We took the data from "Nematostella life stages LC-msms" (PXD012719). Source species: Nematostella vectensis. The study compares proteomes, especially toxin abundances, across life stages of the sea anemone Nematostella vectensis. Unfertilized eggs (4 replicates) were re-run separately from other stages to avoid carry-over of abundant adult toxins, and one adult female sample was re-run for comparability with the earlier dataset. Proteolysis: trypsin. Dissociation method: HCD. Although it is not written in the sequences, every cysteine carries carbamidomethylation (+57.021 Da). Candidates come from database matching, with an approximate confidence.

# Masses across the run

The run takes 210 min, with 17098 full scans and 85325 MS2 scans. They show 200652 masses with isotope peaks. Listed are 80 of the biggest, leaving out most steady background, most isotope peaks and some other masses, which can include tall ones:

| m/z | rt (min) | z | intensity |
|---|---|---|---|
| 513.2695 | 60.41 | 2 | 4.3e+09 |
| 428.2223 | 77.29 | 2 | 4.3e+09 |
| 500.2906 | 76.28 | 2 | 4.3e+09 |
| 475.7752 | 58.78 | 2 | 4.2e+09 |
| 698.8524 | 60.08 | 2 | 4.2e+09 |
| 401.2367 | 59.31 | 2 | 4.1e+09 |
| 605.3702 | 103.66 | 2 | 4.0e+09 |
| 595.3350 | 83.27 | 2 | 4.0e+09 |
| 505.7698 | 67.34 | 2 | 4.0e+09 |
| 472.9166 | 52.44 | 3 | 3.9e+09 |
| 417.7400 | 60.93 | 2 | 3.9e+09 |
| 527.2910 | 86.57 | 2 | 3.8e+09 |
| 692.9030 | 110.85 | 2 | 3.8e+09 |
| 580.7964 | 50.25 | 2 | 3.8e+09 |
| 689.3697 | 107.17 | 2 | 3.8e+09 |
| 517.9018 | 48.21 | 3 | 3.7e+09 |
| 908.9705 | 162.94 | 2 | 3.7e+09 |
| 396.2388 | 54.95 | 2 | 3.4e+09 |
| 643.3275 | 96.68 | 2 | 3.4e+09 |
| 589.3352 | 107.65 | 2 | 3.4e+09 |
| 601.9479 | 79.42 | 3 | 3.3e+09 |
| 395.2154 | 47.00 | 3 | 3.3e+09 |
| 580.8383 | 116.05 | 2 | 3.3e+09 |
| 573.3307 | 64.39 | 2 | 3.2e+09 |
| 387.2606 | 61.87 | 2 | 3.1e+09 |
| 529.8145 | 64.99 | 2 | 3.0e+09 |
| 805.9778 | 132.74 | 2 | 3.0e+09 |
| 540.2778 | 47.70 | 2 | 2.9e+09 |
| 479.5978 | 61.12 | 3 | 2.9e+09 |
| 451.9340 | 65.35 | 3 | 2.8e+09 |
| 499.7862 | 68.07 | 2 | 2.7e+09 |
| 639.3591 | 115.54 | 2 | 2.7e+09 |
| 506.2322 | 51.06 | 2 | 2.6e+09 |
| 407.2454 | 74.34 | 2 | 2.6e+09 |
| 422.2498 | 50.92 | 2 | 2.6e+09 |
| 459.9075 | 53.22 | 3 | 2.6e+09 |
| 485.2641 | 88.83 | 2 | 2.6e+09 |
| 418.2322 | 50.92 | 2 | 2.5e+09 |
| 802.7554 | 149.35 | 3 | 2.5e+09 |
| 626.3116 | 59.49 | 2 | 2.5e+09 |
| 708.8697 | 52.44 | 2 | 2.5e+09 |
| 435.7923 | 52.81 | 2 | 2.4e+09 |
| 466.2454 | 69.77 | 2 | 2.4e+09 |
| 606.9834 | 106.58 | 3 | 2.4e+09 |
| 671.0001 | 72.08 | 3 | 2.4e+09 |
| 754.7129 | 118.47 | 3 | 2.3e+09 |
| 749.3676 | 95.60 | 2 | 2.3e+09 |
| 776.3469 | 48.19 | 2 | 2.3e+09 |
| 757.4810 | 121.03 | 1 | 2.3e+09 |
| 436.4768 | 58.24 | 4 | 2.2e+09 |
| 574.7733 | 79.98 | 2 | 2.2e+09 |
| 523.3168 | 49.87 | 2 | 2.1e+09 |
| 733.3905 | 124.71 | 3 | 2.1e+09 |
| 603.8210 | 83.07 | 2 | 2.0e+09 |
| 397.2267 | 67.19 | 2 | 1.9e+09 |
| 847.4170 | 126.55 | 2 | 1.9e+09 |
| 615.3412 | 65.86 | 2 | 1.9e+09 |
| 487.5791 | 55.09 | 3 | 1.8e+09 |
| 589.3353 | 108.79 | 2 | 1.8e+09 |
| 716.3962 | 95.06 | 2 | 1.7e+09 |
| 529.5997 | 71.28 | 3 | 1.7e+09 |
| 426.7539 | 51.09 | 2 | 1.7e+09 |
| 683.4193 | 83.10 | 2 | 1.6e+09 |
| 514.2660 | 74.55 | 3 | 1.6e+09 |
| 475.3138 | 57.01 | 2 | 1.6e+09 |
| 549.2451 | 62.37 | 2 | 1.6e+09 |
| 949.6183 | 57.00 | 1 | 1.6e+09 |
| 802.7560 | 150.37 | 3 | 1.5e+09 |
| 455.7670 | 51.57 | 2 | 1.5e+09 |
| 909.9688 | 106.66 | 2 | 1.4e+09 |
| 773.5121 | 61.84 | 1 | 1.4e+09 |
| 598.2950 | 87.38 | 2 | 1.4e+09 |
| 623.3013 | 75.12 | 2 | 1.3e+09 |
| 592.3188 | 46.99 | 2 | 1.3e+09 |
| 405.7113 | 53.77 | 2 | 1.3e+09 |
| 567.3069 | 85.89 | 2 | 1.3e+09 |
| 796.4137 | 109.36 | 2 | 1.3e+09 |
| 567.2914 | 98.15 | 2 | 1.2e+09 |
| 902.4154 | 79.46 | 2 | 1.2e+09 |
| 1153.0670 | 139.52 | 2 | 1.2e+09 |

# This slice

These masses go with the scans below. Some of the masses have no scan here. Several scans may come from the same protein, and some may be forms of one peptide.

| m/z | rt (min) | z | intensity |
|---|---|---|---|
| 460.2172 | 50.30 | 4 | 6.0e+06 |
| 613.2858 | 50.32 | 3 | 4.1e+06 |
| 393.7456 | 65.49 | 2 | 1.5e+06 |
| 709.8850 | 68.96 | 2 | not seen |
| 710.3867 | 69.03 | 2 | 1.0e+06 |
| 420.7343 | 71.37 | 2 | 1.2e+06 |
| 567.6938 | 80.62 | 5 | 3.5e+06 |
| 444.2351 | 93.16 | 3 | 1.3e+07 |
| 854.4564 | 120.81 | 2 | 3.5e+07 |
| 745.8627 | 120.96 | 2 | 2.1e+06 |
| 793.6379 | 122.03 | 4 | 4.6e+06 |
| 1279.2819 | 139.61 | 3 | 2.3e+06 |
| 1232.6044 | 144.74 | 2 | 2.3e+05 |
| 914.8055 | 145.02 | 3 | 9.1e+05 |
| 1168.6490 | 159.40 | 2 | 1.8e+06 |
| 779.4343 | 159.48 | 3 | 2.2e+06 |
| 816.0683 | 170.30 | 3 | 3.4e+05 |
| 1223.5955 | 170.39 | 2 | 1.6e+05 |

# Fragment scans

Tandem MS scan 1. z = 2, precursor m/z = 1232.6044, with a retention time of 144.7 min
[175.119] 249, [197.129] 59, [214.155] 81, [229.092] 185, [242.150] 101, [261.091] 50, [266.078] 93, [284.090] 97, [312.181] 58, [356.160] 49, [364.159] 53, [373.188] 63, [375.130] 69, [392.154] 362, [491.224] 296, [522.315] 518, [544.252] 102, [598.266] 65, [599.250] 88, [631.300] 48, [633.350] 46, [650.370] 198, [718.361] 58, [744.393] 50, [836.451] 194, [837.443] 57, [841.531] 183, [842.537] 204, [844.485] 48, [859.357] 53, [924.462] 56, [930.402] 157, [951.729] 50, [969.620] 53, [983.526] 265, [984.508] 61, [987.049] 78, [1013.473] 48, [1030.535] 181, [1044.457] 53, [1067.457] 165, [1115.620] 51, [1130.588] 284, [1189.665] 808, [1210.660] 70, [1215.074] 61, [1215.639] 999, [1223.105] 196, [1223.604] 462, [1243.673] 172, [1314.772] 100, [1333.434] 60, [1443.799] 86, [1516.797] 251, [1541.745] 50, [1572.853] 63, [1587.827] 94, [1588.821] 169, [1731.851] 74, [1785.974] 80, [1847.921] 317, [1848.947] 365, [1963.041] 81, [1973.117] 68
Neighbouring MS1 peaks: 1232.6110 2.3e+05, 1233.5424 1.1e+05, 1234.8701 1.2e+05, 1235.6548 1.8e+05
Potential peptides:
  QLMENPYACLLFFWQPLHR with an M+1 precursor (strong, 95%)
Assignments:
[175.119] 249 [y1], [197.129] 59 [?], [214.155] 81 [a2], [229.092] 185 [?], [242.150] 101 [b2], [261.091] 50 [int(ME)], [266.078] 93 [?], [284.090] 97 [?], [312.181] 58 [y2], [356.160] 49 [b3-NH3], [364.159] 53 [?], [373.188] 63 [b3], [375.130] 69 [int(MEN)], [392.154] 362 [?], [491.224] 296 [?], [522.315] 518 [y4], [544.252] 102 [?], [598.266] 65 [b5-H2O], [599.250] 88 [b5-NH3], [631.300] 48 [?], [633.350] 46 [y5-NH3], [650.370] 198 [y5], [718.361] 58 [int(PYACLL)], [744.393] 50 [?], [836.451] 194 [y6], [837.443] 57 [?], [841.531] 183 [?], [842.537] 204 [?], [844.485] 48 [?], [859.357] 53 [b7-NH3], [924.462] 56 [y14^2+], [930.402] 157 [b8-NH3], [951.729] 50 [?], [969.620] 53 [?], [983.526] 265 [y7], [984.508] 61 [?], [987.049] 78 [?], [1013.473] 48 [?], [1030.535] 181 [?], [1044.457] 53 [?], [1067.457] 165 [?], [1115.620] 51 [?], [1130.588] 284 [y8], [1189.665] 808 [?], [1210.660] 70 [?], [1215.074] 61 [?], [1215.639] 999 [?], [1223.105] 196 [precursor-H2O^2+], [1223.604] 462 [precursor-NH3^2+], [1243.673] 172 [y9], [1314.772] 100 [?], [1333.434] 60 [?], [1443.799] 86 [?], [1516.797] 251 [y11], [1541.745] 50 [?], [1572.853] 63 [?], [1587.827] 94 [y12], [1588.821] 169 [y12 13C], [1731.851] 74 [?], [1785.974] 80 [?], [1847.921] 317 [y14], [1848.947] 365 [?], [1963.041] 81 [?], [1973.117] 68 [?]

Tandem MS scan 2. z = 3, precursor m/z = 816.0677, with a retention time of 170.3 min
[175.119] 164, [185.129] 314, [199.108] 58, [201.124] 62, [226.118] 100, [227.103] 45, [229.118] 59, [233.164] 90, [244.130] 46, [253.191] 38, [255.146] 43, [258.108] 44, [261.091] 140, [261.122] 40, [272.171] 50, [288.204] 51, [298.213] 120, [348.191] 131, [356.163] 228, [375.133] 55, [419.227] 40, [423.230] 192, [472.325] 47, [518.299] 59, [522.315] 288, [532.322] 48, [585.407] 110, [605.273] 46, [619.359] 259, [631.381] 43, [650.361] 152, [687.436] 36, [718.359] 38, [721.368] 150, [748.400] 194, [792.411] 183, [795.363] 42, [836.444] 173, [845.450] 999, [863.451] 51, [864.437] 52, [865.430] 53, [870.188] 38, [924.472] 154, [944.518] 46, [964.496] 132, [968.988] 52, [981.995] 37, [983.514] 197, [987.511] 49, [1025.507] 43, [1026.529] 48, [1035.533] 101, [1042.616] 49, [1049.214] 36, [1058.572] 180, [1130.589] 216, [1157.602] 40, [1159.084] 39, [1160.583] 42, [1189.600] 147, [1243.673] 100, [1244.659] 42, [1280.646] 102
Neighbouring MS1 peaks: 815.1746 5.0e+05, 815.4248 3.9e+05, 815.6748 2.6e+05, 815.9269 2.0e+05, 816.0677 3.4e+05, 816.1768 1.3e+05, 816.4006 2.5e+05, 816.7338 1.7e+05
Potential peptides:
  [Gln->pyro-Glu]-QLMENPYACLLFFWQPLHR (very strong, 99%)
Assignments:
[175.119] 164 [y1], [185.129] 314 [?], [199.108] 58 [?], [201.124] 62 [?], [226.118] 100 [?], [227.103] 45 [?], [229.118] 59 [?], [233.164] 90 [?], [244.130] 46 [?], [253.191] 38 [?], [255.146] 43 [?], [258.108] 44 [?], [261.091] 140 [?], [261.122] 40 [?], [272.171] 50 [?], [288.204] 51 [?], [298.213] 120 [?], [348.191] 131 [?], [356.163] 228 [b3], [375.133] 55 [int(MEN)], [419.227] 40 [?], [423.230] 192 [?], [472.325] 47 [?], [518.299] 59 [?], [522.315] 288 [y4], [532.322] 48 [?], [585.407] 110 [?], [605.273] 46 [int(PYACL)], [619.359] 259 [?], [631.381] 43 [?], [650.361] 152 [?], [687.436] 36 [?], [718.359] 38 [int(PYACLL)], [721.368] 150 [?], [748.400] 194 [?], [792.411] 183 [?], [795.363] 42 [?], [836.444] 173 [y6], [845.450] 999 [?], [863.451] 51 [?], [864.437] 52 [?], [865.430] 53 [?], [870.188] 38 [?], [924.472] 154 [y14^2+], [944.518] 46 [?], [964.496] 132 [?], [968.988] 52 [?], [981.995] 37 [?], [983.514] 197 [y7], [987.511] 49 [?], [1025.507] 43 [?], [1026.529] 48 [?], [1035.533] 101 [?], [1042.616] 49 [?], [1049.214] 36 [?], [1058.572] 180 [?], [1130.589] 216 [y8], [1157.602] 40 [?], [1159.084] 39 [y18-H2O^2+], [1160.583] 42 [?], [1189.600] 147 [?], [1243.673] 100 [y9], [1244.659] 42 [?], [1280.646] 102 [?]
Probable second peptide in the scan: LAIFSDKFQTGLDLEFNKMNVPESFLPR/4 at m/z 814.92, with b2 185.129, y2 272.171, b3 298.213, y4 532.322, y5 619.359, y6 748.400, y7 845.450, y8 944.518, y10 1189.600

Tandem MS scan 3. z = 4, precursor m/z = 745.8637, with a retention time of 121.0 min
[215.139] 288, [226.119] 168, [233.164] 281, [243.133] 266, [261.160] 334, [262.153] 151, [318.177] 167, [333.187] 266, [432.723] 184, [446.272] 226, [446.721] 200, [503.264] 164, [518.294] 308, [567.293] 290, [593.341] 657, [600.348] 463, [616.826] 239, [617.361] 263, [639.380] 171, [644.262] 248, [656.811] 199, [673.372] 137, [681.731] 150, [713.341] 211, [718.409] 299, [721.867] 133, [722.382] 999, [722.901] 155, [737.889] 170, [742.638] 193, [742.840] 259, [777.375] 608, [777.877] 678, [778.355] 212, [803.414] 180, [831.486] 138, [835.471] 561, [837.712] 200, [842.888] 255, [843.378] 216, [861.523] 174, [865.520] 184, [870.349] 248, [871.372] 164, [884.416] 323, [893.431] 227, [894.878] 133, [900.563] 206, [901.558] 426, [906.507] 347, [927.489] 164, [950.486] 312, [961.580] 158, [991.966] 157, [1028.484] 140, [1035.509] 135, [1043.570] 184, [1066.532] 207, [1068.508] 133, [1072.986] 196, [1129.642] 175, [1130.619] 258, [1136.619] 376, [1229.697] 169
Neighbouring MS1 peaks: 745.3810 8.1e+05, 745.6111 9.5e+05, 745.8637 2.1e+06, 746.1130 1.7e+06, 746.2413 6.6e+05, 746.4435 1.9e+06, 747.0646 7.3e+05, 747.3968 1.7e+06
Potential peptides:
  IGYFSQHHVDQLQMTQCAIEFLASR with an M+1 precursor (very strong, 99%)
Assignments:
[215.139] 288 [?], [226.119] 168 [?], [233.164] 281 [?], [243.133] 266 [?], [261.160] 334 [?], [262.153] 151 [y2], [318.177] 167 [?], [333.187] 266 [y3], [432.723] 184 [?], [446.272] 226 [y4], [446.721] 200 [?], [503.264] 164 [?], [518.294] 308 [?], [567.293] 290 [?], [593.341] 657 [y5], [600.348] 463 [?], [616.826] 239 [?], [617.361] 263 [?], [639.380] 171 [?], [644.262] 248 [?], [656.811] 199 [b11^2+], [673.372] 137 [?], [681.731] 150 [?], [713.341] 211 [b12^2+], [718.409] 299 [?], [721.867] 133 [?], [722.382] 999 [y6], [722.901] 155 [?], [737.889] 170 [?], [742.638] 193 [?], [742.840] 259 [?], [777.375] 608 [b13^2+], [777.877] 678 [y13^2+], [778.355] 212 [?], [803.414] 180 [?], [831.486] 138 [?], [835.471] 561 [y7], [837.712] 200 [?], [842.888] 255 [b14^2+], [843.378] 216 [?], [861.523] 174 [?], [865.520] 184 [?], [870.349] 248 [?], [871.372] 164 [?], [884.416] 323 [b15-H2O^2+], [893.431] 227 [b15^2+], [894.878] 133 [?], [900.563] 206 [?], [901.558] 426 [?], [906.507] 347 [y8], [927.489] 164 [?], [950.486] 312 [?], [961.580] 158 [?], [991.966] 157 [?], [1028.484] 140 [?], [1035.509] 135 [?], [1043.570] 184 [?], [1066.532] 207 [y9], [1068.508] 133 [?], [1072.986] 196 [b18^2+], [1129.642] 175 [?], [1130.619] 258 [?], [1136.619] 376 [?], [1229.697] 169 [?]

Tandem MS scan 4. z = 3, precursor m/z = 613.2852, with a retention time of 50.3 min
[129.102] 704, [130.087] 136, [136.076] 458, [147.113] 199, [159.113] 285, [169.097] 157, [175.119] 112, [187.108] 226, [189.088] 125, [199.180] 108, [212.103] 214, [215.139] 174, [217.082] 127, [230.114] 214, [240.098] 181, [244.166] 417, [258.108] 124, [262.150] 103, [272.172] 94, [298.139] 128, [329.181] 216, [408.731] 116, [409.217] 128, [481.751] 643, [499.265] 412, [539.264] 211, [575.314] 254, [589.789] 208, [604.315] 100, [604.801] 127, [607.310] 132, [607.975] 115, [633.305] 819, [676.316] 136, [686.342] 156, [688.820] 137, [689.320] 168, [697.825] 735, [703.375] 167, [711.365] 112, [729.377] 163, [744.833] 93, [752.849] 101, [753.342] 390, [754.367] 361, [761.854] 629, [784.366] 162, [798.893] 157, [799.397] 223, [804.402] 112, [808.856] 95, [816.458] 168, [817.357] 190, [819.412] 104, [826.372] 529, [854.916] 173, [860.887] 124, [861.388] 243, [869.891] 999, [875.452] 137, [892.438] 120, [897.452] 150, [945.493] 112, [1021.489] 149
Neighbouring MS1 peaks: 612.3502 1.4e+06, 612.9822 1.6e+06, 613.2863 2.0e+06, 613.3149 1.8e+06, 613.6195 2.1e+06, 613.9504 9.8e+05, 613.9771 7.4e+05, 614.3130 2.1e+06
Potential peptides:
  VSEQESTDYFHSRPR (very strong, 99%)
Assignments:
[129.102] 704 [?], [130.087] 136 [?], [136.076] 458 [Imm-Y], [147.113] 199 [?], [159.113] 285 [a2], [169.097] 157 [b2-H2O], [175.119] 112 [y1], [187.108] 226 [b2], [189.088] 125 [int(ST)], [199.180] 108 [?], [212.103] 214 [?], [215.139] 174 [?], [217.082] 127 [int(SE)], [230.114] 214 [int(EQ-CO)], [240.098] 181 [int(EQ-H2O)], [244.166] 417 [?], [258.108] 124 [int(EQ)], [262.150] 103 [?], [272.172] 94 [y2], [298.139] 128 [b3-H2O], [329.181] 216 [?], [408.731] 116 [?], [409.217] 128 [?], [481.751] 643 [y7^2+], [499.265] 412 [?], [539.264] 211 [y8^2+], [575.314] 254 [?], [589.789] 208 [y9^2+], [604.315] 100 [?], [604.801] 127 [?], [607.310] 132 [?], [607.975] 115 [?], [633.305] 819 [y10^2+], [676.316] 136 [?], [686.342] 156 [?], [688.820] 137 [y11-H2O^2+], [689.320] 168 [y11-H2O^2+ 13C], [697.825] 735 [y11^2+], [703.375] 167 [?], [711.365] 112 [?], [729.377] 163 [?], [744.833] 93 [?], [752.849] 101 [y12-H2O^2+], [753.342] 390 [y12-NH3^2+], [754.367] 361 [?], [761.854] 629 [y12^2+], [784.366] 162 [?], [798.893] 157 [?], [799.397] 223 [?], [804.402] 112 [?], [808.856] 95 [?], [816.458] 168 [?], [817.357] 190 [?], [819.412] 104 [?], [826.372] 529 [y13^2+], [854.916] 173 [?], [860.887] 124 [y14-H2O^2+], [861.388] 243 [y14-H2O^2+ 13C], [869.891] 999 [y14^2+], [875.452] 137 [?], [892.438] 120 [?], [897.452] 150 [?], [945.493] 112 [?], [1021.489] 149 [?]

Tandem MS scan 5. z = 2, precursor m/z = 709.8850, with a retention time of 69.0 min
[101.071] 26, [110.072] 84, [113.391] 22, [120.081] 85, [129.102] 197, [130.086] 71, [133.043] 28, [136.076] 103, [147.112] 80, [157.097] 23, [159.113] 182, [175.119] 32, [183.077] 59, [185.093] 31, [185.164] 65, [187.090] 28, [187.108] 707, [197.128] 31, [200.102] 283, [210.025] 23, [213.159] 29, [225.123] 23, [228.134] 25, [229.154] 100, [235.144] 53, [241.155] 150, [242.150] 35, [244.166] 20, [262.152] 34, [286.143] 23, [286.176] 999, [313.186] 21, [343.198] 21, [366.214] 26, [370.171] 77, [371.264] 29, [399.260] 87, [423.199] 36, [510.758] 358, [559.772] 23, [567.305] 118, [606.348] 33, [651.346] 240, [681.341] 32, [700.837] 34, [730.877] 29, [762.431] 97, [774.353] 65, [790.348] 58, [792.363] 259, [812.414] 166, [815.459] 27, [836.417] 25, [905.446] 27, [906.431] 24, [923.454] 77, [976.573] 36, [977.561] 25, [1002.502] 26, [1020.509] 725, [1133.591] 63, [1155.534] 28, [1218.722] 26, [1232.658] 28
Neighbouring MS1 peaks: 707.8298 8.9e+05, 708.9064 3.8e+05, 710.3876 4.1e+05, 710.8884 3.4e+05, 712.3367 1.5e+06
Potential peptides:
  SVVLPSGQPTSHPI (very strong, 99%)
Assignments:
[101.071] 26 [Imm-Q], [110.072] 84 [Imm-H], [113.391] 22 [?], [120.081] 85 [?], [129.102] 197 [?], [130.086] 71 [?], [133.043] 28 [?], [136.076] 103 [?], [147.112] 80 [?], [157.097] 23 [int(PS-CO)], [159.113] 182 [a2], [175.119] 32 [?], [183.077] 59 [?], [185.093] 31 [int(PS)], [185.164] 65 [int(VL-CO)], [187.090] 28 [?], [187.108] 707 [b2], [197.128] 31 [?], [200.102] 283 [?], [210.025] 23 [?], [213.159] 29 [int(VL)], [225.123] 23 [?], [228.134] 25 [?], [229.154] 100 [y2], [235.144] 53 [?], [241.155] 150 [?], [242.150] 35 [?], [244.166] 20 [?], [262.152] 34 [?], [286.143] 23 [?], [286.176] 999 [b3], [313.186] 21 [?], [343.198] 21 [?], [366.214] 26 [y3], [370.171] 77 [int(PSGQ)], [371.264] 29 [a4], [399.260] 87 [b4], [423.199] 36 [int(PTSH)], [510.758] 358 [y10^2+], [559.772] 23 [?], [567.305] 118 [y11^2+], [606.348] 33 [?], [651.346] 240 [y6], [681.341] 32 [?], [700.837] 34 [?], [730.877] 29 [?], [762.431] 97 [?], [774.353] 65 [?], [790.348] 58 [?], [792.363] 259 [?], [812.414] 166 [?], [815.459] 27 [?], [836.417] 25 [y8], [905.446] 27 [y9-H2O], [906.431] 24 [y9-NH3], [923.454] 77 [y9], [976.573] 36 [?], [977.561] 25 [?], [1002.502] 26 [y10-H2O], [1020.509] 725 [y10], [1133.591] 63 [y11], [1155.534] 28 [?], [1218.722] 26 [?], [1232.658] 28 [y12]

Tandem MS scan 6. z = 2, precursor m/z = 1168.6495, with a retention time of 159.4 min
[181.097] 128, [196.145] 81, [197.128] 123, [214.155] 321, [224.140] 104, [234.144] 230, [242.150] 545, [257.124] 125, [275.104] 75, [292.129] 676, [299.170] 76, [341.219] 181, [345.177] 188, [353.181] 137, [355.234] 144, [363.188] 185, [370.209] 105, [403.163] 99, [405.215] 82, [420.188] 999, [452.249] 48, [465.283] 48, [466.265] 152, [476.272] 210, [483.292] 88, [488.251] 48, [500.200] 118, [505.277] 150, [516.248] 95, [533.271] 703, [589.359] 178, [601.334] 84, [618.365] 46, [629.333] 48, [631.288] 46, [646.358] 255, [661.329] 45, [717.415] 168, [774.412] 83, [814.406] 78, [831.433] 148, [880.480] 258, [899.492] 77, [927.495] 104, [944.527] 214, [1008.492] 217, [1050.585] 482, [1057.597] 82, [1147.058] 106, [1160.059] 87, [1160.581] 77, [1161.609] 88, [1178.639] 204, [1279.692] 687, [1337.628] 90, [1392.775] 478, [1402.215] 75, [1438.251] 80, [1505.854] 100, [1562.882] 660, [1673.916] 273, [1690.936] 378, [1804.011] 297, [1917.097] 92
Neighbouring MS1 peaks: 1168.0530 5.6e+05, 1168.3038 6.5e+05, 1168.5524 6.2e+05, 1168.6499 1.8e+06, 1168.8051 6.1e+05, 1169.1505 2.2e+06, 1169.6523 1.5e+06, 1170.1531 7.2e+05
Potential peptides:
  YQQIIQGLITQGLYQLLESK (very strong, 99%)
Assignments:
[181.097] 128 [?], [196.145] 81 [?], [197.128] 123 [?], [214.155] 321 [int(QI-CO)], [224.140] 104 [?], [234.144] 230 [y2], [242.150] 545 [int(QI)], [257.124] 125 [int(QQ)], [275.104] 75 [b2-NH3], [292.129] 676 [b2], [299.170] 76 [int(IQG)], [341.219] 181 [?], [345.177] 188 [y3-H2O], [353.181] 137 [?], [355.234] 144 [int(QII)], [363.188] 185 [y3], [370.209] 105 [int(QQI)], [403.163] 99 [b3-NH3], [405.215] 82 [int(LYQ)], [420.188] 999 [b3], [452.249] 48 [?], [465.283] 48 [?], [466.265] 152 [?], [476.272] 210 [y4], [483.292] 88 [int(QQII)], [488.251] 48 [?], [500.200] 118 [?], [505.277] 150 [a4], [516.248] 95 [b4-NH3], [533.271] 703 [b4], [589.359] 178 [y5], [601.334] 84 [?], [618.365] 46 [a5], [629.333] 48 [b5-NH3], [631.288] 46 [?], [646.358] 255 [b5], [661.329] 45 [?], [717.415] 168 [y6], [774.412] 83 [b6], [814.406] 78 [b7-NH3], [831.433] 148 [b7], [880.480] 258 [y7], [899.492] 77 [?], [927.495] 104 [b8-NH3], [944.527] 214 [b8], [1008.492] 217 [?], [1050.585] 482 [y9], [1057.597] 82 [b9], [1147.058] 106 [?], [1160.059] 87 [?], [1160.581] 77 [?], [1161.609] 88 [y10-NH3], [1178.639] 204 [y10], [1279.692] 687 [y11], [1337.628] 90 [?], [1392.775] 478 [y12], [1402.215] 75 [?], [1438.251] 80 [?], [1505.854] 100 [y13], [1562.882] 660 [y14], [1673.916] 273 [y15-NH3], [1690.936] 378 [y15], [1804.011] 297 [y16], [1917.097] 92 [y17]

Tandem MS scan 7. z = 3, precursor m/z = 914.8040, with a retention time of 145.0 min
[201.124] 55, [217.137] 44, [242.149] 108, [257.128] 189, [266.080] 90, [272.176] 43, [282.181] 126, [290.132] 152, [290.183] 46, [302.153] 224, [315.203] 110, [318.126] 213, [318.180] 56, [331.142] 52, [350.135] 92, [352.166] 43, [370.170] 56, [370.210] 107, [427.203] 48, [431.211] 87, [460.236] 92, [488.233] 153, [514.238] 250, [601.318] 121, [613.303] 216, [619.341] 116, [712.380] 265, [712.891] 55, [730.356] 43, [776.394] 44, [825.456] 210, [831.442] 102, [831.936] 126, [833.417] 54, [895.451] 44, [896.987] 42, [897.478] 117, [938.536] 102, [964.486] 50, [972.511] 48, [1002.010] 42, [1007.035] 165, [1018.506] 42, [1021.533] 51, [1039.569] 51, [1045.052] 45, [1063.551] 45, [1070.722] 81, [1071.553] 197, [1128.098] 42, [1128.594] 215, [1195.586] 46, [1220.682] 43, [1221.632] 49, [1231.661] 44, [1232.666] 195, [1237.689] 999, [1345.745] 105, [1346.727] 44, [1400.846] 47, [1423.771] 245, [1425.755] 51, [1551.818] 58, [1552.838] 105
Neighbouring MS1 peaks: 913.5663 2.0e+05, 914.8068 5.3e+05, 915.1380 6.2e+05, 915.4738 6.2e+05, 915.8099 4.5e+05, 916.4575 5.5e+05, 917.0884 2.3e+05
Potential peptides:
  AVMWLEGYLQQWPTTILVVSHDR (very strong, 99%)
Assignments:
[201.124] 55 [?], [217.137] 44 [?], [242.149] 108 [int(LQ)], [257.128] 189 [?], [266.080] 90 [?], [272.176] 43 [?], [282.181] 126 [?], [290.132] 152 [int(MW-CO)], [290.183] 46 [?], [302.153] 224 [b3], [315.203] 110 [?], [318.126] 213 [int(MW)], [318.180] 56 [?], [331.142] 52 [?], [350.135] 92 [int(EGY)], [352.166] 43 [?], [370.170] 56 [?], [370.210] 107 [int(LQQ)], [427.203] 48 [y3], [431.211] 87 [int(MWL)], [460.236] 92 [a4], [488.233] 153 [b4], [514.238] 250 [y4], [601.318] 121 [b5], [613.303] 216 [y5], [619.341] 116 [y11^2+], [712.380] 265 [y6], [712.891] 55 [?], [730.356] 43 [b6], [776.394] 44 [?], [825.456] 210 [y7], [831.442] 102 [y14-H2O^2+], [831.936] 126 [y14-NH3^2+], [833.417] 54 [?], [895.451] 44 [?], [896.987] 42 [y15^2+], [897.478] 117 [?], [938.536] 102 [y8], [964.486] 50 [?], [972.511] 48 [?], [1002.010] 42 [?], [1007.035] 165 [y17^2+], [1018.506] 42 [?], [1021.533] 51 [?], [1039.569] 51 [y9], [1045.052] 45 [?], [1063.551] 45 [?], [1070.722] 81 [?], [1071.553] 197 [y18^2+], [1128.098] 42 [y19^2+], [1128.594] 215 [?], [1195.586] 46 [?], [1220.682] 43 [y11-NH3], [1221.632] 49 [?], [1231.661] 44 [?], [1232.666] 195 [?], [1237.689] 999 [y11], [1345.745] 105 [?], [1346.727] 44 [?], [1400.846] 47 [?], [1423.771] 245 [y12], [1425.755] 51 [?], [1551.818] 58 [y13], [1552.838] 105 [?]

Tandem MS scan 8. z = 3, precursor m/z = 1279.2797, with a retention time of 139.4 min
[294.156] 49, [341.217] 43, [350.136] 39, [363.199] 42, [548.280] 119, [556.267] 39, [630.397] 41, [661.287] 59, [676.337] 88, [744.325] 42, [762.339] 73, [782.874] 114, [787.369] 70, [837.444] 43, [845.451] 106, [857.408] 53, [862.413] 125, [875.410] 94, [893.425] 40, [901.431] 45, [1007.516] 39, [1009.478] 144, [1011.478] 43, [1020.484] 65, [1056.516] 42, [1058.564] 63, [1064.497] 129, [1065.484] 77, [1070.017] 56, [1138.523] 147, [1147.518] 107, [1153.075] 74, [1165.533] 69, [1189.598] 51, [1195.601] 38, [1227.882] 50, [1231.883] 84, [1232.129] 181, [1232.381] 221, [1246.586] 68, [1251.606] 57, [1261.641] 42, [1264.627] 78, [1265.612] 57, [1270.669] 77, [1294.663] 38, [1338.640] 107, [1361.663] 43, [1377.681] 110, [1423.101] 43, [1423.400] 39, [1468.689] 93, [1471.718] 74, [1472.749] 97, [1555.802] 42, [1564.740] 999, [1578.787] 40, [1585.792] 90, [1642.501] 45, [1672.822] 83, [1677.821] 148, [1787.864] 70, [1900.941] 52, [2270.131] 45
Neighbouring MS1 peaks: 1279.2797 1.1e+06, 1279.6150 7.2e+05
Potential peptides:
  YADESITIPKPDYWGGYTVIPESIEFWQGQTSR with an M+2 precursor (strong, 90%)
Assignments:
[294.156] 49 [?], [341.217] 43 [?], [350.136] 39 [b3], [363.199] 42 [y3], [548.280] 119 [y5], [556.267] 39 [?], [630.397] 41 [?], [661.287] 59 [b6-H2O], [676.337] 88 [y6], [744.325] 42 [?], [762.339] 73 [b7-H2O], [782.874] 114 [y13^2+], [787.369] 70 [?], [837.444] 43 [?], [845.451] 106 [?], [857.408] 53 [?], [862.413] 125 [y7], [875.410] 94 [b8-H2O], [893.425] 40 [b8], [901.431] 45 [?], [1007.516] 39 [?], [1009.478] 144 [y8], [1011.478] 43 [?], [1020.484] 65 [b18-H2O^2+], [1056.516] 42 [?], [1058.564] 63 [?], [1064.497] 129 [?], [1065.484] 77 [?], [1070.017] 56 [b19-H2O^2+], [1138.523] 147 [y9], [1147.518] 107 [?], [1153.075] 74 [?], [1165.533] 69 [?], [1189.598] 51 [?], [1195.601] 38 [?], [1227.882] 50 [?], [1231.883] 84 [?], [1232.129] 181 [?], [1232.381] 221 [?], [1246.586] 68 [?], [1251.606] 57 [y10], [1261.641] 42 [?], [1264.627] 78 [?], [1265.612] 57 [?], [1270.669] 77 [?], [1294.663] 38 [?], [1338.640] 107 [y11], [1361.663] 43 [?], [1377.681] 110 [?], [1423.101] 43 [?], [1423.400] 39 [?], [1468.689] 93 [?], [1471.718] 74 [?], [1472.749] 97 [?], [1555.802] 42 [?], [1564.740] 999 [y13], [1578.787] 40 [?], [1585.792] 90 [?], [1642.501] 45 [?], [1672.822] 83 [?], [1677.821] 148 [y14], [1787.864] 70 [?], [1900.941] 52 [?], [2270.131] 45 [b20]

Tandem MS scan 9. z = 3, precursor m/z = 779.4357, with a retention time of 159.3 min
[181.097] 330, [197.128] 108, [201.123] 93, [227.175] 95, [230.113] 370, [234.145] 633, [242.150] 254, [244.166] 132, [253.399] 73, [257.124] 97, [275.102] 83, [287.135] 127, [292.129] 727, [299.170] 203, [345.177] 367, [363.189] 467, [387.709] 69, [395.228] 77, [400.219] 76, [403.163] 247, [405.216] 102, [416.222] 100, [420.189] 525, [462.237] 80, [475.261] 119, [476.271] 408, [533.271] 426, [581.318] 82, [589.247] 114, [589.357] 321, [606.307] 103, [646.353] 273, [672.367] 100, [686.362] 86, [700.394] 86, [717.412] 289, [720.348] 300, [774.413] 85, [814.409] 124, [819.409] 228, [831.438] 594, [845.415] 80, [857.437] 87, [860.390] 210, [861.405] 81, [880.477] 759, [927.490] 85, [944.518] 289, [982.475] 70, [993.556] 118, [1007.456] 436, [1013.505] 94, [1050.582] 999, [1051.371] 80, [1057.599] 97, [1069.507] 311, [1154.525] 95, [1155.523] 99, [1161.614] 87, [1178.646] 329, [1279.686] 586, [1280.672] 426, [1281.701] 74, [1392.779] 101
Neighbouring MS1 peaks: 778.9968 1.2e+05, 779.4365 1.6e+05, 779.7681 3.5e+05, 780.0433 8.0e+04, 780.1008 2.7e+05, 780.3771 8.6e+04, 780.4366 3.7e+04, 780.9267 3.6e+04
Same neutral mass as scan 6, in a different charge state and at about the same time. Shared peaks include that scan's y4, y5, y6, y7, y9, y10, y11 and y12.
Potential peptides:
  YQQIIQGLITQGLYQLLESK (very strong, 99%)
Assignments:
[181.097] 330 [?], [197.128] 108 [?], [201.123] 93 [?], [227.175] 95 [int(II)], [230.113] 370 [int(TQ)], [234.145] 633 [y2], [242.150] 254 [int(QI)], [244.166] 132 [?], [253.399] 73 [?], [257.124] 97 [int(QQ)], [275.102] 83 [b2-NH3], [287.135] 127 [int(TQG)], [292.129] 727 [b2], [299.170] 203 [int(IQG)], [345.177] 367 [y3-H2O], [363.189] 467 [y3], [387.709] 69 [?], [395.228] 77 [?], [400.219] 76 [int(ITQG)], [403.163] 247 [b3-NH3], [405.216] 102 [int(LYQ)], [416.222] 100 [?], [420.189] 525 [b3], [462.237] 80 [int(QGLY)], [475.261] 119 [?], [476.271] 408 [y4], [533.271] 426 [b4], [581.318] 82 [?], [589.247] 114 [?], [589.357] 321 [y5], [606.307] 103 [?], [646.353] 273 [b5], [672.367] 100 [?], [686.362] 86 [?], [700.394] 86 [y6-NH3], [717.412] 289 [y6], [720.348] 300 [?], [774.413] 85 [b6], [814.409] 124 [b7-NH3], [819.409] 228 [?], [831.438] 594 [b7], [845.415] 80 [?], [857.437] 87 [?], [860.390] 210 [?], [861.405] 81 [?], [880.477] 759 [y7], [927.490] 85 [b8-NH3], [944.518] 289 [b8], [982.475] 70 [?], [993.556] 118 [y8], [1007.456] 436 [?], [1013.505] 94 [?], [1050.582] 999 [y9], [1051.371] 80 [?], [1057.599] 97 [b9], [1069.507] 311 [?], [1154.525] 95 [?], [1155.523] 99 [?], [1161.614] 87 [y10-NH3], [1178.646] 329 [y10], [1279.686] 586 [y11], [1280.672] 426 [?], [1281.701] 74 [?], [1392.779] 101 [y12]

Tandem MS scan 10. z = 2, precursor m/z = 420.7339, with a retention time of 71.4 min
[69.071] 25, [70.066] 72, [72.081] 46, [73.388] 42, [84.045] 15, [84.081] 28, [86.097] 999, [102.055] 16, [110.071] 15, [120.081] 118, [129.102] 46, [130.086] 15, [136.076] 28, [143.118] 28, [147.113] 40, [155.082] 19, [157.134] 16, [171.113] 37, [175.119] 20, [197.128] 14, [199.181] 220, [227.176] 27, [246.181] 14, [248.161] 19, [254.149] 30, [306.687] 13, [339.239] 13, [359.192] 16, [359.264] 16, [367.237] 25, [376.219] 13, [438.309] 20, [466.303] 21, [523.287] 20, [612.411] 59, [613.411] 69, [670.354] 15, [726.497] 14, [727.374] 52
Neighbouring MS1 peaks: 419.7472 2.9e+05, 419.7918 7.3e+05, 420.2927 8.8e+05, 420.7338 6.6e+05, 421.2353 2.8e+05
Potential peptides:
  IGFFQTK (very strong, 99%)
Assignments:
[69.071] 25 [?], [70.066] 72 [?], [72.081] 46 [?], [73.388] 42 [?], [84.045] 15 [Imm-Q-NH3], [84.081] 28 [Imm-K-NH3], [86.097] 999 [Imm-L/I], [102.055] 16 [?], [110.071] 15 [?], [120.081] 118 [Imm-F], [129.102] 46 [y1-H2O], [130.086] 15 [y1-NH3], [136.076] 28 [?], [143.118] 28 [a2], [147.113] 40 [y1], [155.082] 19 [?], [157.134] 16 [?], [171.113] 37 [b2], [175.119] 20 [?], [197.128] 14 [?], [199.181] 220 [?], [227.176] 27 [?], [246.181] 14 [?], [248.161] 19 [y2], [254.149] 30 [?], [306.687] 13 [?], [339.239] 13 [?], [359.192] 16 [y3-NH3], [359.264] 16 [?], [367.237] 25 [?], [376.219] 13 [y3], [438.309] 20 [?], [466.303] 21 [?], [523.287] 20 [y4], [612.411] 59 [?], [613.411] 69 [?], [670.354] 15 [y5], [726.497] 14 [?], [727.374] 52 [y6]

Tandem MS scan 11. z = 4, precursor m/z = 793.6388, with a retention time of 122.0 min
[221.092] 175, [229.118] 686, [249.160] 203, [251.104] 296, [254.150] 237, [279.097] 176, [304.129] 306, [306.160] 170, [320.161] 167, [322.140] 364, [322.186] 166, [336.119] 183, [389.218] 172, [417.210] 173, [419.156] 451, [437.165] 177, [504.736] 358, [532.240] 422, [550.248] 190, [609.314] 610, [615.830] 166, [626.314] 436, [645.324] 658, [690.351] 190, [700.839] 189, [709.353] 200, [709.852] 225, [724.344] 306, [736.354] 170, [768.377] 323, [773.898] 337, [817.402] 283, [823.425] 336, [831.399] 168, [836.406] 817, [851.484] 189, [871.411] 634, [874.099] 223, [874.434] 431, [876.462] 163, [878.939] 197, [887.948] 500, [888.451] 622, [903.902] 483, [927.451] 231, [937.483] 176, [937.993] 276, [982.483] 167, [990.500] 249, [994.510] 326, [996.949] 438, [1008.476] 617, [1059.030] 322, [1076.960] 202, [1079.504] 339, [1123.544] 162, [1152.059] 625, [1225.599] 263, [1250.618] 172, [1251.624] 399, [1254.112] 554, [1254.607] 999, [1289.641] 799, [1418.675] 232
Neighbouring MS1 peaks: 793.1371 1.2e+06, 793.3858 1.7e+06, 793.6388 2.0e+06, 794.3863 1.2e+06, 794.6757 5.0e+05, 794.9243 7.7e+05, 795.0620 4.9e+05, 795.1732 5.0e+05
Potential peptides:
  IDYGTIGFGEENVEVKEPIAHFDTWFR with an M+2 precursor (very strong, 99%)
Assignments:
[221.092] 175 [int(YG)], [229.118] 686 [b2], [249.160] 203 [?], [251.104] 296 [int(DY-CO)], [254.150] 237 [?], [279.097] 176 [int(DY)], [304.129] 306 [int(YGT-H2O)], [306.160] 170 [?], [320.161] 167 [?], [322.140] 364 [int(YGT)], [322.186] 166 [y2], [336.119] 183 [int(DYG)], [389.218] 172 [?], [417.210] 173 [?], [419.156] 451 [?], [437.165] 177 [int(DYGT)], [504.736] 358 [y7^2+], [532.240] 422 [b5-H2O], [550.248] 190 [b5], [609.314] 610 [y4], [615.830] 166 [?], [626.314] 436 [?], [645.324] 658 [y10^2+], [690.351] 190 [?], [700.839] 189 [y11-H2O^2+], [709.353] 200 [?], [709.852] 225 [y11^2+], [724.344] 306 [y5], [736.354] 170 [?], [768.377] 323 [y19^3+], [773.898] 337 [y12^2+], [817.402] 283 [y20^3+], [823.425] 336 [y13^2+], [831.399] 168 [?], [836.406] 817 [y21^3+], [851.484] 189 [?], [871.411] 634 [y6], [874.099] 223 [y22^3+], [874.434] 431 [y22^3+ 13C], [876.462] 163 [?], [878.939] 197 [y14-H2O^2+], [887.948] 500 [y14^2+], [888.451] 622 [y14^2+ 13C], [903.902] 483 [?], [927.451] 231 [?], [937.483] 176 [y15^2+], [937.993] 276 [y15^2+ 13C], [982.483] 167 [?], [990.500] 249 [?], [994.510] 326 [y16^2+], [996.949] 438 [?], [1008.476] 617 [y7], [1059.030] 322 [y17^2+], [1076.960] 202 [?], [1079.504] 339 [y8], [1123.544] 162 [y18^2+], [1152.059] 625 [y19^2+], [1225.599] 263 [y20^2+], [1250.618] 172 [?], [1251.624] 399 [?], [1254.112] 554 [y21^2+], [1254.607] 999 [y21^2+ 13C], [1289.641] 799 [y10], [1418.675] 232 [y11]

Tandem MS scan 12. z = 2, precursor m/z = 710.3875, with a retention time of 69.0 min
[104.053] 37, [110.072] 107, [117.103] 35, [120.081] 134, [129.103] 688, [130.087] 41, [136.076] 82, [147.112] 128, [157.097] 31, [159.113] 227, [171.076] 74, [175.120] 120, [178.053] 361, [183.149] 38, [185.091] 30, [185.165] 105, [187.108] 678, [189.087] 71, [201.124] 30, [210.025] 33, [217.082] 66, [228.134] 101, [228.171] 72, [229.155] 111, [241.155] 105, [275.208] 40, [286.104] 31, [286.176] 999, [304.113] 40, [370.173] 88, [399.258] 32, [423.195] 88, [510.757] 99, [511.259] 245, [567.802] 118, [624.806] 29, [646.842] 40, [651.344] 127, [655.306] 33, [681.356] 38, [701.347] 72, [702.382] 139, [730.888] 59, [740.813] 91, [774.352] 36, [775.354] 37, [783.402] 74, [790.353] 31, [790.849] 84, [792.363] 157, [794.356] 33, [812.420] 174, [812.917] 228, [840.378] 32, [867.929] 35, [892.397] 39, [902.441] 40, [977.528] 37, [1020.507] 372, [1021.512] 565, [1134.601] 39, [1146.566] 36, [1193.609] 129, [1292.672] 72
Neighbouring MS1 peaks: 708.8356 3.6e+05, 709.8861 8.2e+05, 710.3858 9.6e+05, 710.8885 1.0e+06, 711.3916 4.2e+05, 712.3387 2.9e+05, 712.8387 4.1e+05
Potential peptides:
  SVVLPSGQPTSHPI with an M+1 precursor (weak, 45%)
Assignments:
[104.053] 37 [?], [110.072] 107 [Imm-H], [117.103] 35 [?], [120.081] 134 [?], [129.103] 688 [?], [130.087] 41 [?], [136.076] 82 [?], [147.112] 128 [?], [157.097] 31 [?], [159.113] 227 [a2], [171.076] 74 [?], [175.120] 120 [?], [178.053] 361 [?], [183.149] 38 [?], [185.091] 30 [?], [185.165] 105 [?], [187.108] 678 [b2], [189.087] 71 [?], [201.124] 30 [?], [210.025] 33 [?], [217.082] 66 [?], [228.134] 101 [?], [228.171] 72 [?], [229.155] 111 [y2], [241.155] 105 [?], [275.208] 40 [?], [286.104] 31 [?], [286.176] 999 [b3], [304.113] 40 [?], [370.173] 88 [int(PSGQ)], [399.258] 32 [b4], [423.195] 88 [int(PTSH)], [510.757] 99 [y10^2+], [511.259] 245 [y10^2+ 13C], [567.802] 118 [?], [624.806] 29 [?], [646.842] 40 [?], [651.344] 127 [y6], [655.306] 33 [?], [681.356] 38 [?], [701.347] 72 [?], [702.382] 139 [?], [730.888] 59 [?], [740.813] 91 [?], [774.352] 36 [?], [775.354] 37 [?], [783.402] 74 [?], [790.353] 31 [?], [790.849] 84 [?], [792.363] 157 [?], [794.356] 33 [?], [812.420] 174 [?], [812.917] 228 [?], [840.378] 32 [?], [867.929] 35 [?], [892.397] 39 [?], [902.441] 40 [?], [977.528] 37 [?], [1020.507] 372 [y10], [1021.512] 565 [y10 13C], [1134.601] 39 [?], [1146.566] 36 [?], [1193.609] 129 [?], [1292.672] 72 [?]

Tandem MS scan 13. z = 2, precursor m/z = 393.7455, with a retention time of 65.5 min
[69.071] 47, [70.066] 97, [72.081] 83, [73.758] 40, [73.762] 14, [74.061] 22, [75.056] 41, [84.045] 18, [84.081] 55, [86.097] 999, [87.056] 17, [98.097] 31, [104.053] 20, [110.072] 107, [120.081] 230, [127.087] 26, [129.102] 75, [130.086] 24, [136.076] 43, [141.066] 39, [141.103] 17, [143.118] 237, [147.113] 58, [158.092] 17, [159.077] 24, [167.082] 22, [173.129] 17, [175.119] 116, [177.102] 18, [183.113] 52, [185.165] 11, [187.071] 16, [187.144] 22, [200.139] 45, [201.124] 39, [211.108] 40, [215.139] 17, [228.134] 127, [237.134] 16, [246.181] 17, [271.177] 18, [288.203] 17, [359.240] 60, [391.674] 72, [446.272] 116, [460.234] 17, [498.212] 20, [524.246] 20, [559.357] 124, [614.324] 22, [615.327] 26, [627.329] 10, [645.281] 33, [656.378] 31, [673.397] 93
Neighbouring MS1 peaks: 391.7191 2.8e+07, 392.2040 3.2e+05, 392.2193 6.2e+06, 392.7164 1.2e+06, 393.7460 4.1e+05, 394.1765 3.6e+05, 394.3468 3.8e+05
Potential peptides:
  INLSALR (very strong, 99%)
Assignments:
[69.071] 47 [?], [70.066] 97 [?], [72.081] 83 [?], [73.758] 40 [?], [73.762] 14 [?], [74.061] 22 [?], [75.056] 41 [?], [84.045] 18 [?], [84.081] 55 [?], [86.097] 999 [Imm-L/I], [87.056] 17 [Imm-N], [98.097] 31 [?], [104.053] 20 [?], [110.072] 107 [?], [120.081] 230 [?], [127.087] 26 [?], [129.102] 75 [?], [130.086] 24 [?], [136.076] 43 [?], [141.066] 39 [int(SA-H2O)], [141.103] 17 [?], [143.118] 237 [?], [147.113] 58 [?], [158.092] 17 [y1-NH3], [159.077] 24 [int(SA)], [167.082] 22 [?], [173.129] 17 [int(LS-CO)], [175.119] 116 [y1], [177.102] 18 [?], [183.113] 52 [int(LS-H2O)], [185.165] 11 [?], [187.071] 16 [?], [187.144] 22 [?], [200.139] 45 [a2], [201.124] 39 [int(LS)], [211.108] 40 [b2-NH3], [215.139] 17 [?], [228.134] 127 [b2], [237.134] 16 [?], [246.181] 17 [?], [271.177] 18 [y2-NH3], [288.203] 17 [y2], [359.240] 60 [y3], [391.674] 72 [?], [446.272] 116 [y4], [460.234] 17 [?], [498.212] 20 [?], [524.246] 20 [?], [559.357] 124 [y5], [614.324] 22 [?], [615.327] 26 [?], [627.329] 10 [?], [645.281] 33 [?], [656.378] 31 [y6-NH3], [673.397] 93 [y6]

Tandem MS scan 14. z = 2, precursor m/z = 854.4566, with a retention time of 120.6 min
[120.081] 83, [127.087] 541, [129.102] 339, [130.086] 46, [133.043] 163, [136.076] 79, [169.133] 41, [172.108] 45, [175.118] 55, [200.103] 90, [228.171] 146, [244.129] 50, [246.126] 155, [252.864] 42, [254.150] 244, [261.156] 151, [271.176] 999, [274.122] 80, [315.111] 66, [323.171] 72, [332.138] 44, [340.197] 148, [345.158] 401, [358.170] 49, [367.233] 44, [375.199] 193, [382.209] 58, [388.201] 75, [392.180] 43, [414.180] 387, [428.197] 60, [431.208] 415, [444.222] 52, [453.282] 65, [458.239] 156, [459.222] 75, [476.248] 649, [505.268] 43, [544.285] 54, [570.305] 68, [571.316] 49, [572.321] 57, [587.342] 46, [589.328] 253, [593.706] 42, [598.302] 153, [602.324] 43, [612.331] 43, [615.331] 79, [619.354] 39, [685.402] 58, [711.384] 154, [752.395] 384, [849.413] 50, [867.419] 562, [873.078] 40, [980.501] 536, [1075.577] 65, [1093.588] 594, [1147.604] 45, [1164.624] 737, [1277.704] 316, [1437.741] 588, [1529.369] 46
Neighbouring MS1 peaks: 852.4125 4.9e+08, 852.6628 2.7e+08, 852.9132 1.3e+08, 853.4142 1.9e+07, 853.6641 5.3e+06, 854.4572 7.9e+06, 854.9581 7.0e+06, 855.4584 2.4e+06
Potential peptides: not identified

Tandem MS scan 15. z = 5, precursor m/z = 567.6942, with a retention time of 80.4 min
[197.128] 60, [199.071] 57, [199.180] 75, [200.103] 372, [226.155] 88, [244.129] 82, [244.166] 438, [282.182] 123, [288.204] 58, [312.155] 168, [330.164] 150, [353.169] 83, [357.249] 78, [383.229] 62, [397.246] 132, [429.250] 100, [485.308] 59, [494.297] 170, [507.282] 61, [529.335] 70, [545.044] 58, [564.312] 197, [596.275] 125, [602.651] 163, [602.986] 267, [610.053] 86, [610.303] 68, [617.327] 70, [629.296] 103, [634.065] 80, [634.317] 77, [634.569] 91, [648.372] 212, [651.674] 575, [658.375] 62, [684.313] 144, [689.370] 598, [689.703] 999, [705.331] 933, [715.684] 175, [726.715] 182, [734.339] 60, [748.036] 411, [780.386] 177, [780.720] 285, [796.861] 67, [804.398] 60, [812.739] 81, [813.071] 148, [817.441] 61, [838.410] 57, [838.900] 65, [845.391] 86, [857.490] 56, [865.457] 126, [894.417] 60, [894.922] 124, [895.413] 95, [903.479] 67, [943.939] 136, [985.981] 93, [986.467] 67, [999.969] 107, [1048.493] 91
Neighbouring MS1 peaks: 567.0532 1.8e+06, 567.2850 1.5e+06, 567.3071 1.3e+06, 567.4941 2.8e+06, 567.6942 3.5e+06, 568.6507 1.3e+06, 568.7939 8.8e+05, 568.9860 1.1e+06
Potential peptides: not identified

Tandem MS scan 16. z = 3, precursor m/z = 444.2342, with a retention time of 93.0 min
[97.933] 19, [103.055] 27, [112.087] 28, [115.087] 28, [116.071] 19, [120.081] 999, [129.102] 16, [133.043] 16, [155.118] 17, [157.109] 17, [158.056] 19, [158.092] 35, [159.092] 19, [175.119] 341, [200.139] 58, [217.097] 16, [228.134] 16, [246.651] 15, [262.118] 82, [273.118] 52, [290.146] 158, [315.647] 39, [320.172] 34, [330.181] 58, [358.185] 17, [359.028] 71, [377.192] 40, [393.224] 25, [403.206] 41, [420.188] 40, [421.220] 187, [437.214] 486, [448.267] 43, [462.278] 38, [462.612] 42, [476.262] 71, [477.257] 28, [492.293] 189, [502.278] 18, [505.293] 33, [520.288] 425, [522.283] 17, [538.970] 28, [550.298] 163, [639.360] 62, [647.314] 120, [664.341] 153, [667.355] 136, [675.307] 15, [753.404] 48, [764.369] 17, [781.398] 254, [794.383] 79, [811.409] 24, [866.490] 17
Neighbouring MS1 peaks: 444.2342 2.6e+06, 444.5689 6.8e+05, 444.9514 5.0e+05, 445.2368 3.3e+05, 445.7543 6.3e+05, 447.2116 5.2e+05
Potential peptides:
  RYTVFNLFDR (moderate, 75%)
Assignments:
[97.933] 19 [?], [103.055] 27 [?], [112.087] 28 [Imm-R-NH3], [115.087] 28 [?], [116.071] 19 [?], [120.081] 999 [Imm-F], [129.102] 16 [?], [133.043] 16 [?], [155.118] 17 [?], [157.109] 17 [y1-H2O], [158.056] 19 [?], [158.092] 35 [y1-NH3], [159.092] 19 [?], [175.119] 341 [y1], [200.139] 58 [int(NL-CO)], [217.097] 16 [?], [228.134] 16 [int(NL)], [246.651] 15 [?], [262.118] 82 [int(FN)], [273.118] 52 [y2-NH3], [290.146] 158 [y2], [315.647] 39 [?], [320.172] 34 [b2], [330.181] 58 [?], [358.185] 17 [?], [359.028] 71 [?], [377.192] 40 [?], [393.224] 25 [a3], [403.206] 41 [b3-H2O], [420.188] 40 [y3-NH3], [421.220] 187 [b3], [437.214] 486 [y3], [448.267] 43 [?], [462.278] 38 [?], [462.612] 42 [?], [476.262] 71 [?], [477.257] 28 [?], [492.293] 189 [a4], [502.278] 18 [b4-H2O], [505.293] 33 [?], [520.288] 425 [b4], [522.283] 17 [?], [538.970] 28 [?], [550.298] 163 [y4], [639.360] 62 [a5], [647.314] 120 [y5-NH3], [664.341] 153 [y5], [667.355] 136 [b5], [675.307] 15 [?], [753.404] 48 [a6], [764.369] 17 [b6-NH3], [781.398] 254 [b6], [794.383] 79 [y6-NH3], [811.409] 24 [y6], [866.490] 17 [?]

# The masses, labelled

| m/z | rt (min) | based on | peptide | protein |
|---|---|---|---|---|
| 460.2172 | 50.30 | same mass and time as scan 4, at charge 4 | VSEQESTDYFHSRPR | pyridoxal 5'-phosphate synthase (A7RG83) |
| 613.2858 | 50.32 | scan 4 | VSEQESTDYFHSRPR | pyridoxal 5'-phosphate synthase (A7RG83) |
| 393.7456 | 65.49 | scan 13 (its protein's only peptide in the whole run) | INLSALR | PX domain-containing protein (A7SQP0) (rests on one peptide) |
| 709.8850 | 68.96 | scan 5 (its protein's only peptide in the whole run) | SVVLPSGQPTSHPI | Cysteine and tyrosine-rich protein 1 (A7RFZ9) (rests on one peptide) |
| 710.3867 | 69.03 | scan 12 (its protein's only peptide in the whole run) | SVVLPSGQPTSHPI with an M+1 precursor (only a guess) | Cysteine and tyrosine-rich protein 1 (A7RFZ9), if the peptide is right (rests on one peptide) |
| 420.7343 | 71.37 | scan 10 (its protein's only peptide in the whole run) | IGFFQTK | Uncharacterized protein (A7RMR4) (rests on one peptide) |
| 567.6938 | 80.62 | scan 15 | unknown | - |
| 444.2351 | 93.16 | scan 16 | RYTVFNLFDR (uncertain) | - |
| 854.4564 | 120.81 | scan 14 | unknown | - |
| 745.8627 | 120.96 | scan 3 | IGYFSQHHVDQLQMTQCAIEFLASR with an M+1 precursor | ATP-binding cassette sub-family F member 3 (A7SJ11) |
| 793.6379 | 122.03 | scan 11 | IDYGTIGFGEENVEVKEPIAHFDTWFR with an M+2 precursor | pyridoxal 5'-phosphate synthase (A7RG83) |
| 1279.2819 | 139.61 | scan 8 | YADESITIPKPDYWGGYTVIPESIEFWQGQTSR with an M+2 precursor | pyridoxal 5'-phosphate synthase (A7RG83) |
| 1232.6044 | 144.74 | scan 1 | QLMENPYACLLFFWQPLHR with an M+1 precursor | pyridoxal 5'-phosphate synthase (A7RG83) |
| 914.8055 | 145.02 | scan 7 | AVMWLEGYLQQWPTTILVVSHDR | ATP-binding cassette sub-family F member 3 (A7SJ11) |
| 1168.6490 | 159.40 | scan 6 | YQQIIQGLITQGLYQLLESK | V-type proton ATPase subunit E (A7SAS6) |
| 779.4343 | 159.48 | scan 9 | YQQIIQGLITQGLYQLLESK | V-type proton ATPase subunit E (A7SAS6) |
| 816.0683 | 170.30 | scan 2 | [Gln->pyro-Glu]-QLMENPYACLLFFWQPLHR | pyridoxal 5'-phosphate synthase (A7RG83) |
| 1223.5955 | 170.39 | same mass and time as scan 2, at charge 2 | [Gln->pyro-Glu]-QLMENPYACLLFFWQPLHR | pyridoxal 5'-phosphate synthase (A7RG83) |

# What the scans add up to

- Scans 1, 2, 4, 8 and 11: 4 peptides of pyridoxal 5'-phosphate synthase (NEMVEDRAFT_v1g80869, A7RG83). These scans cover residues 3-29, 82-100, 111-125 and 157-189 of its 224 residues.
- Scans 3 and 7: 2 peptides of ATP-binding cassette sub-family F member 3 (NEMVEDRAFT_v1g190285, A7SJ11). These scans cover residues 298-320 and 492-516 of its 641 residues.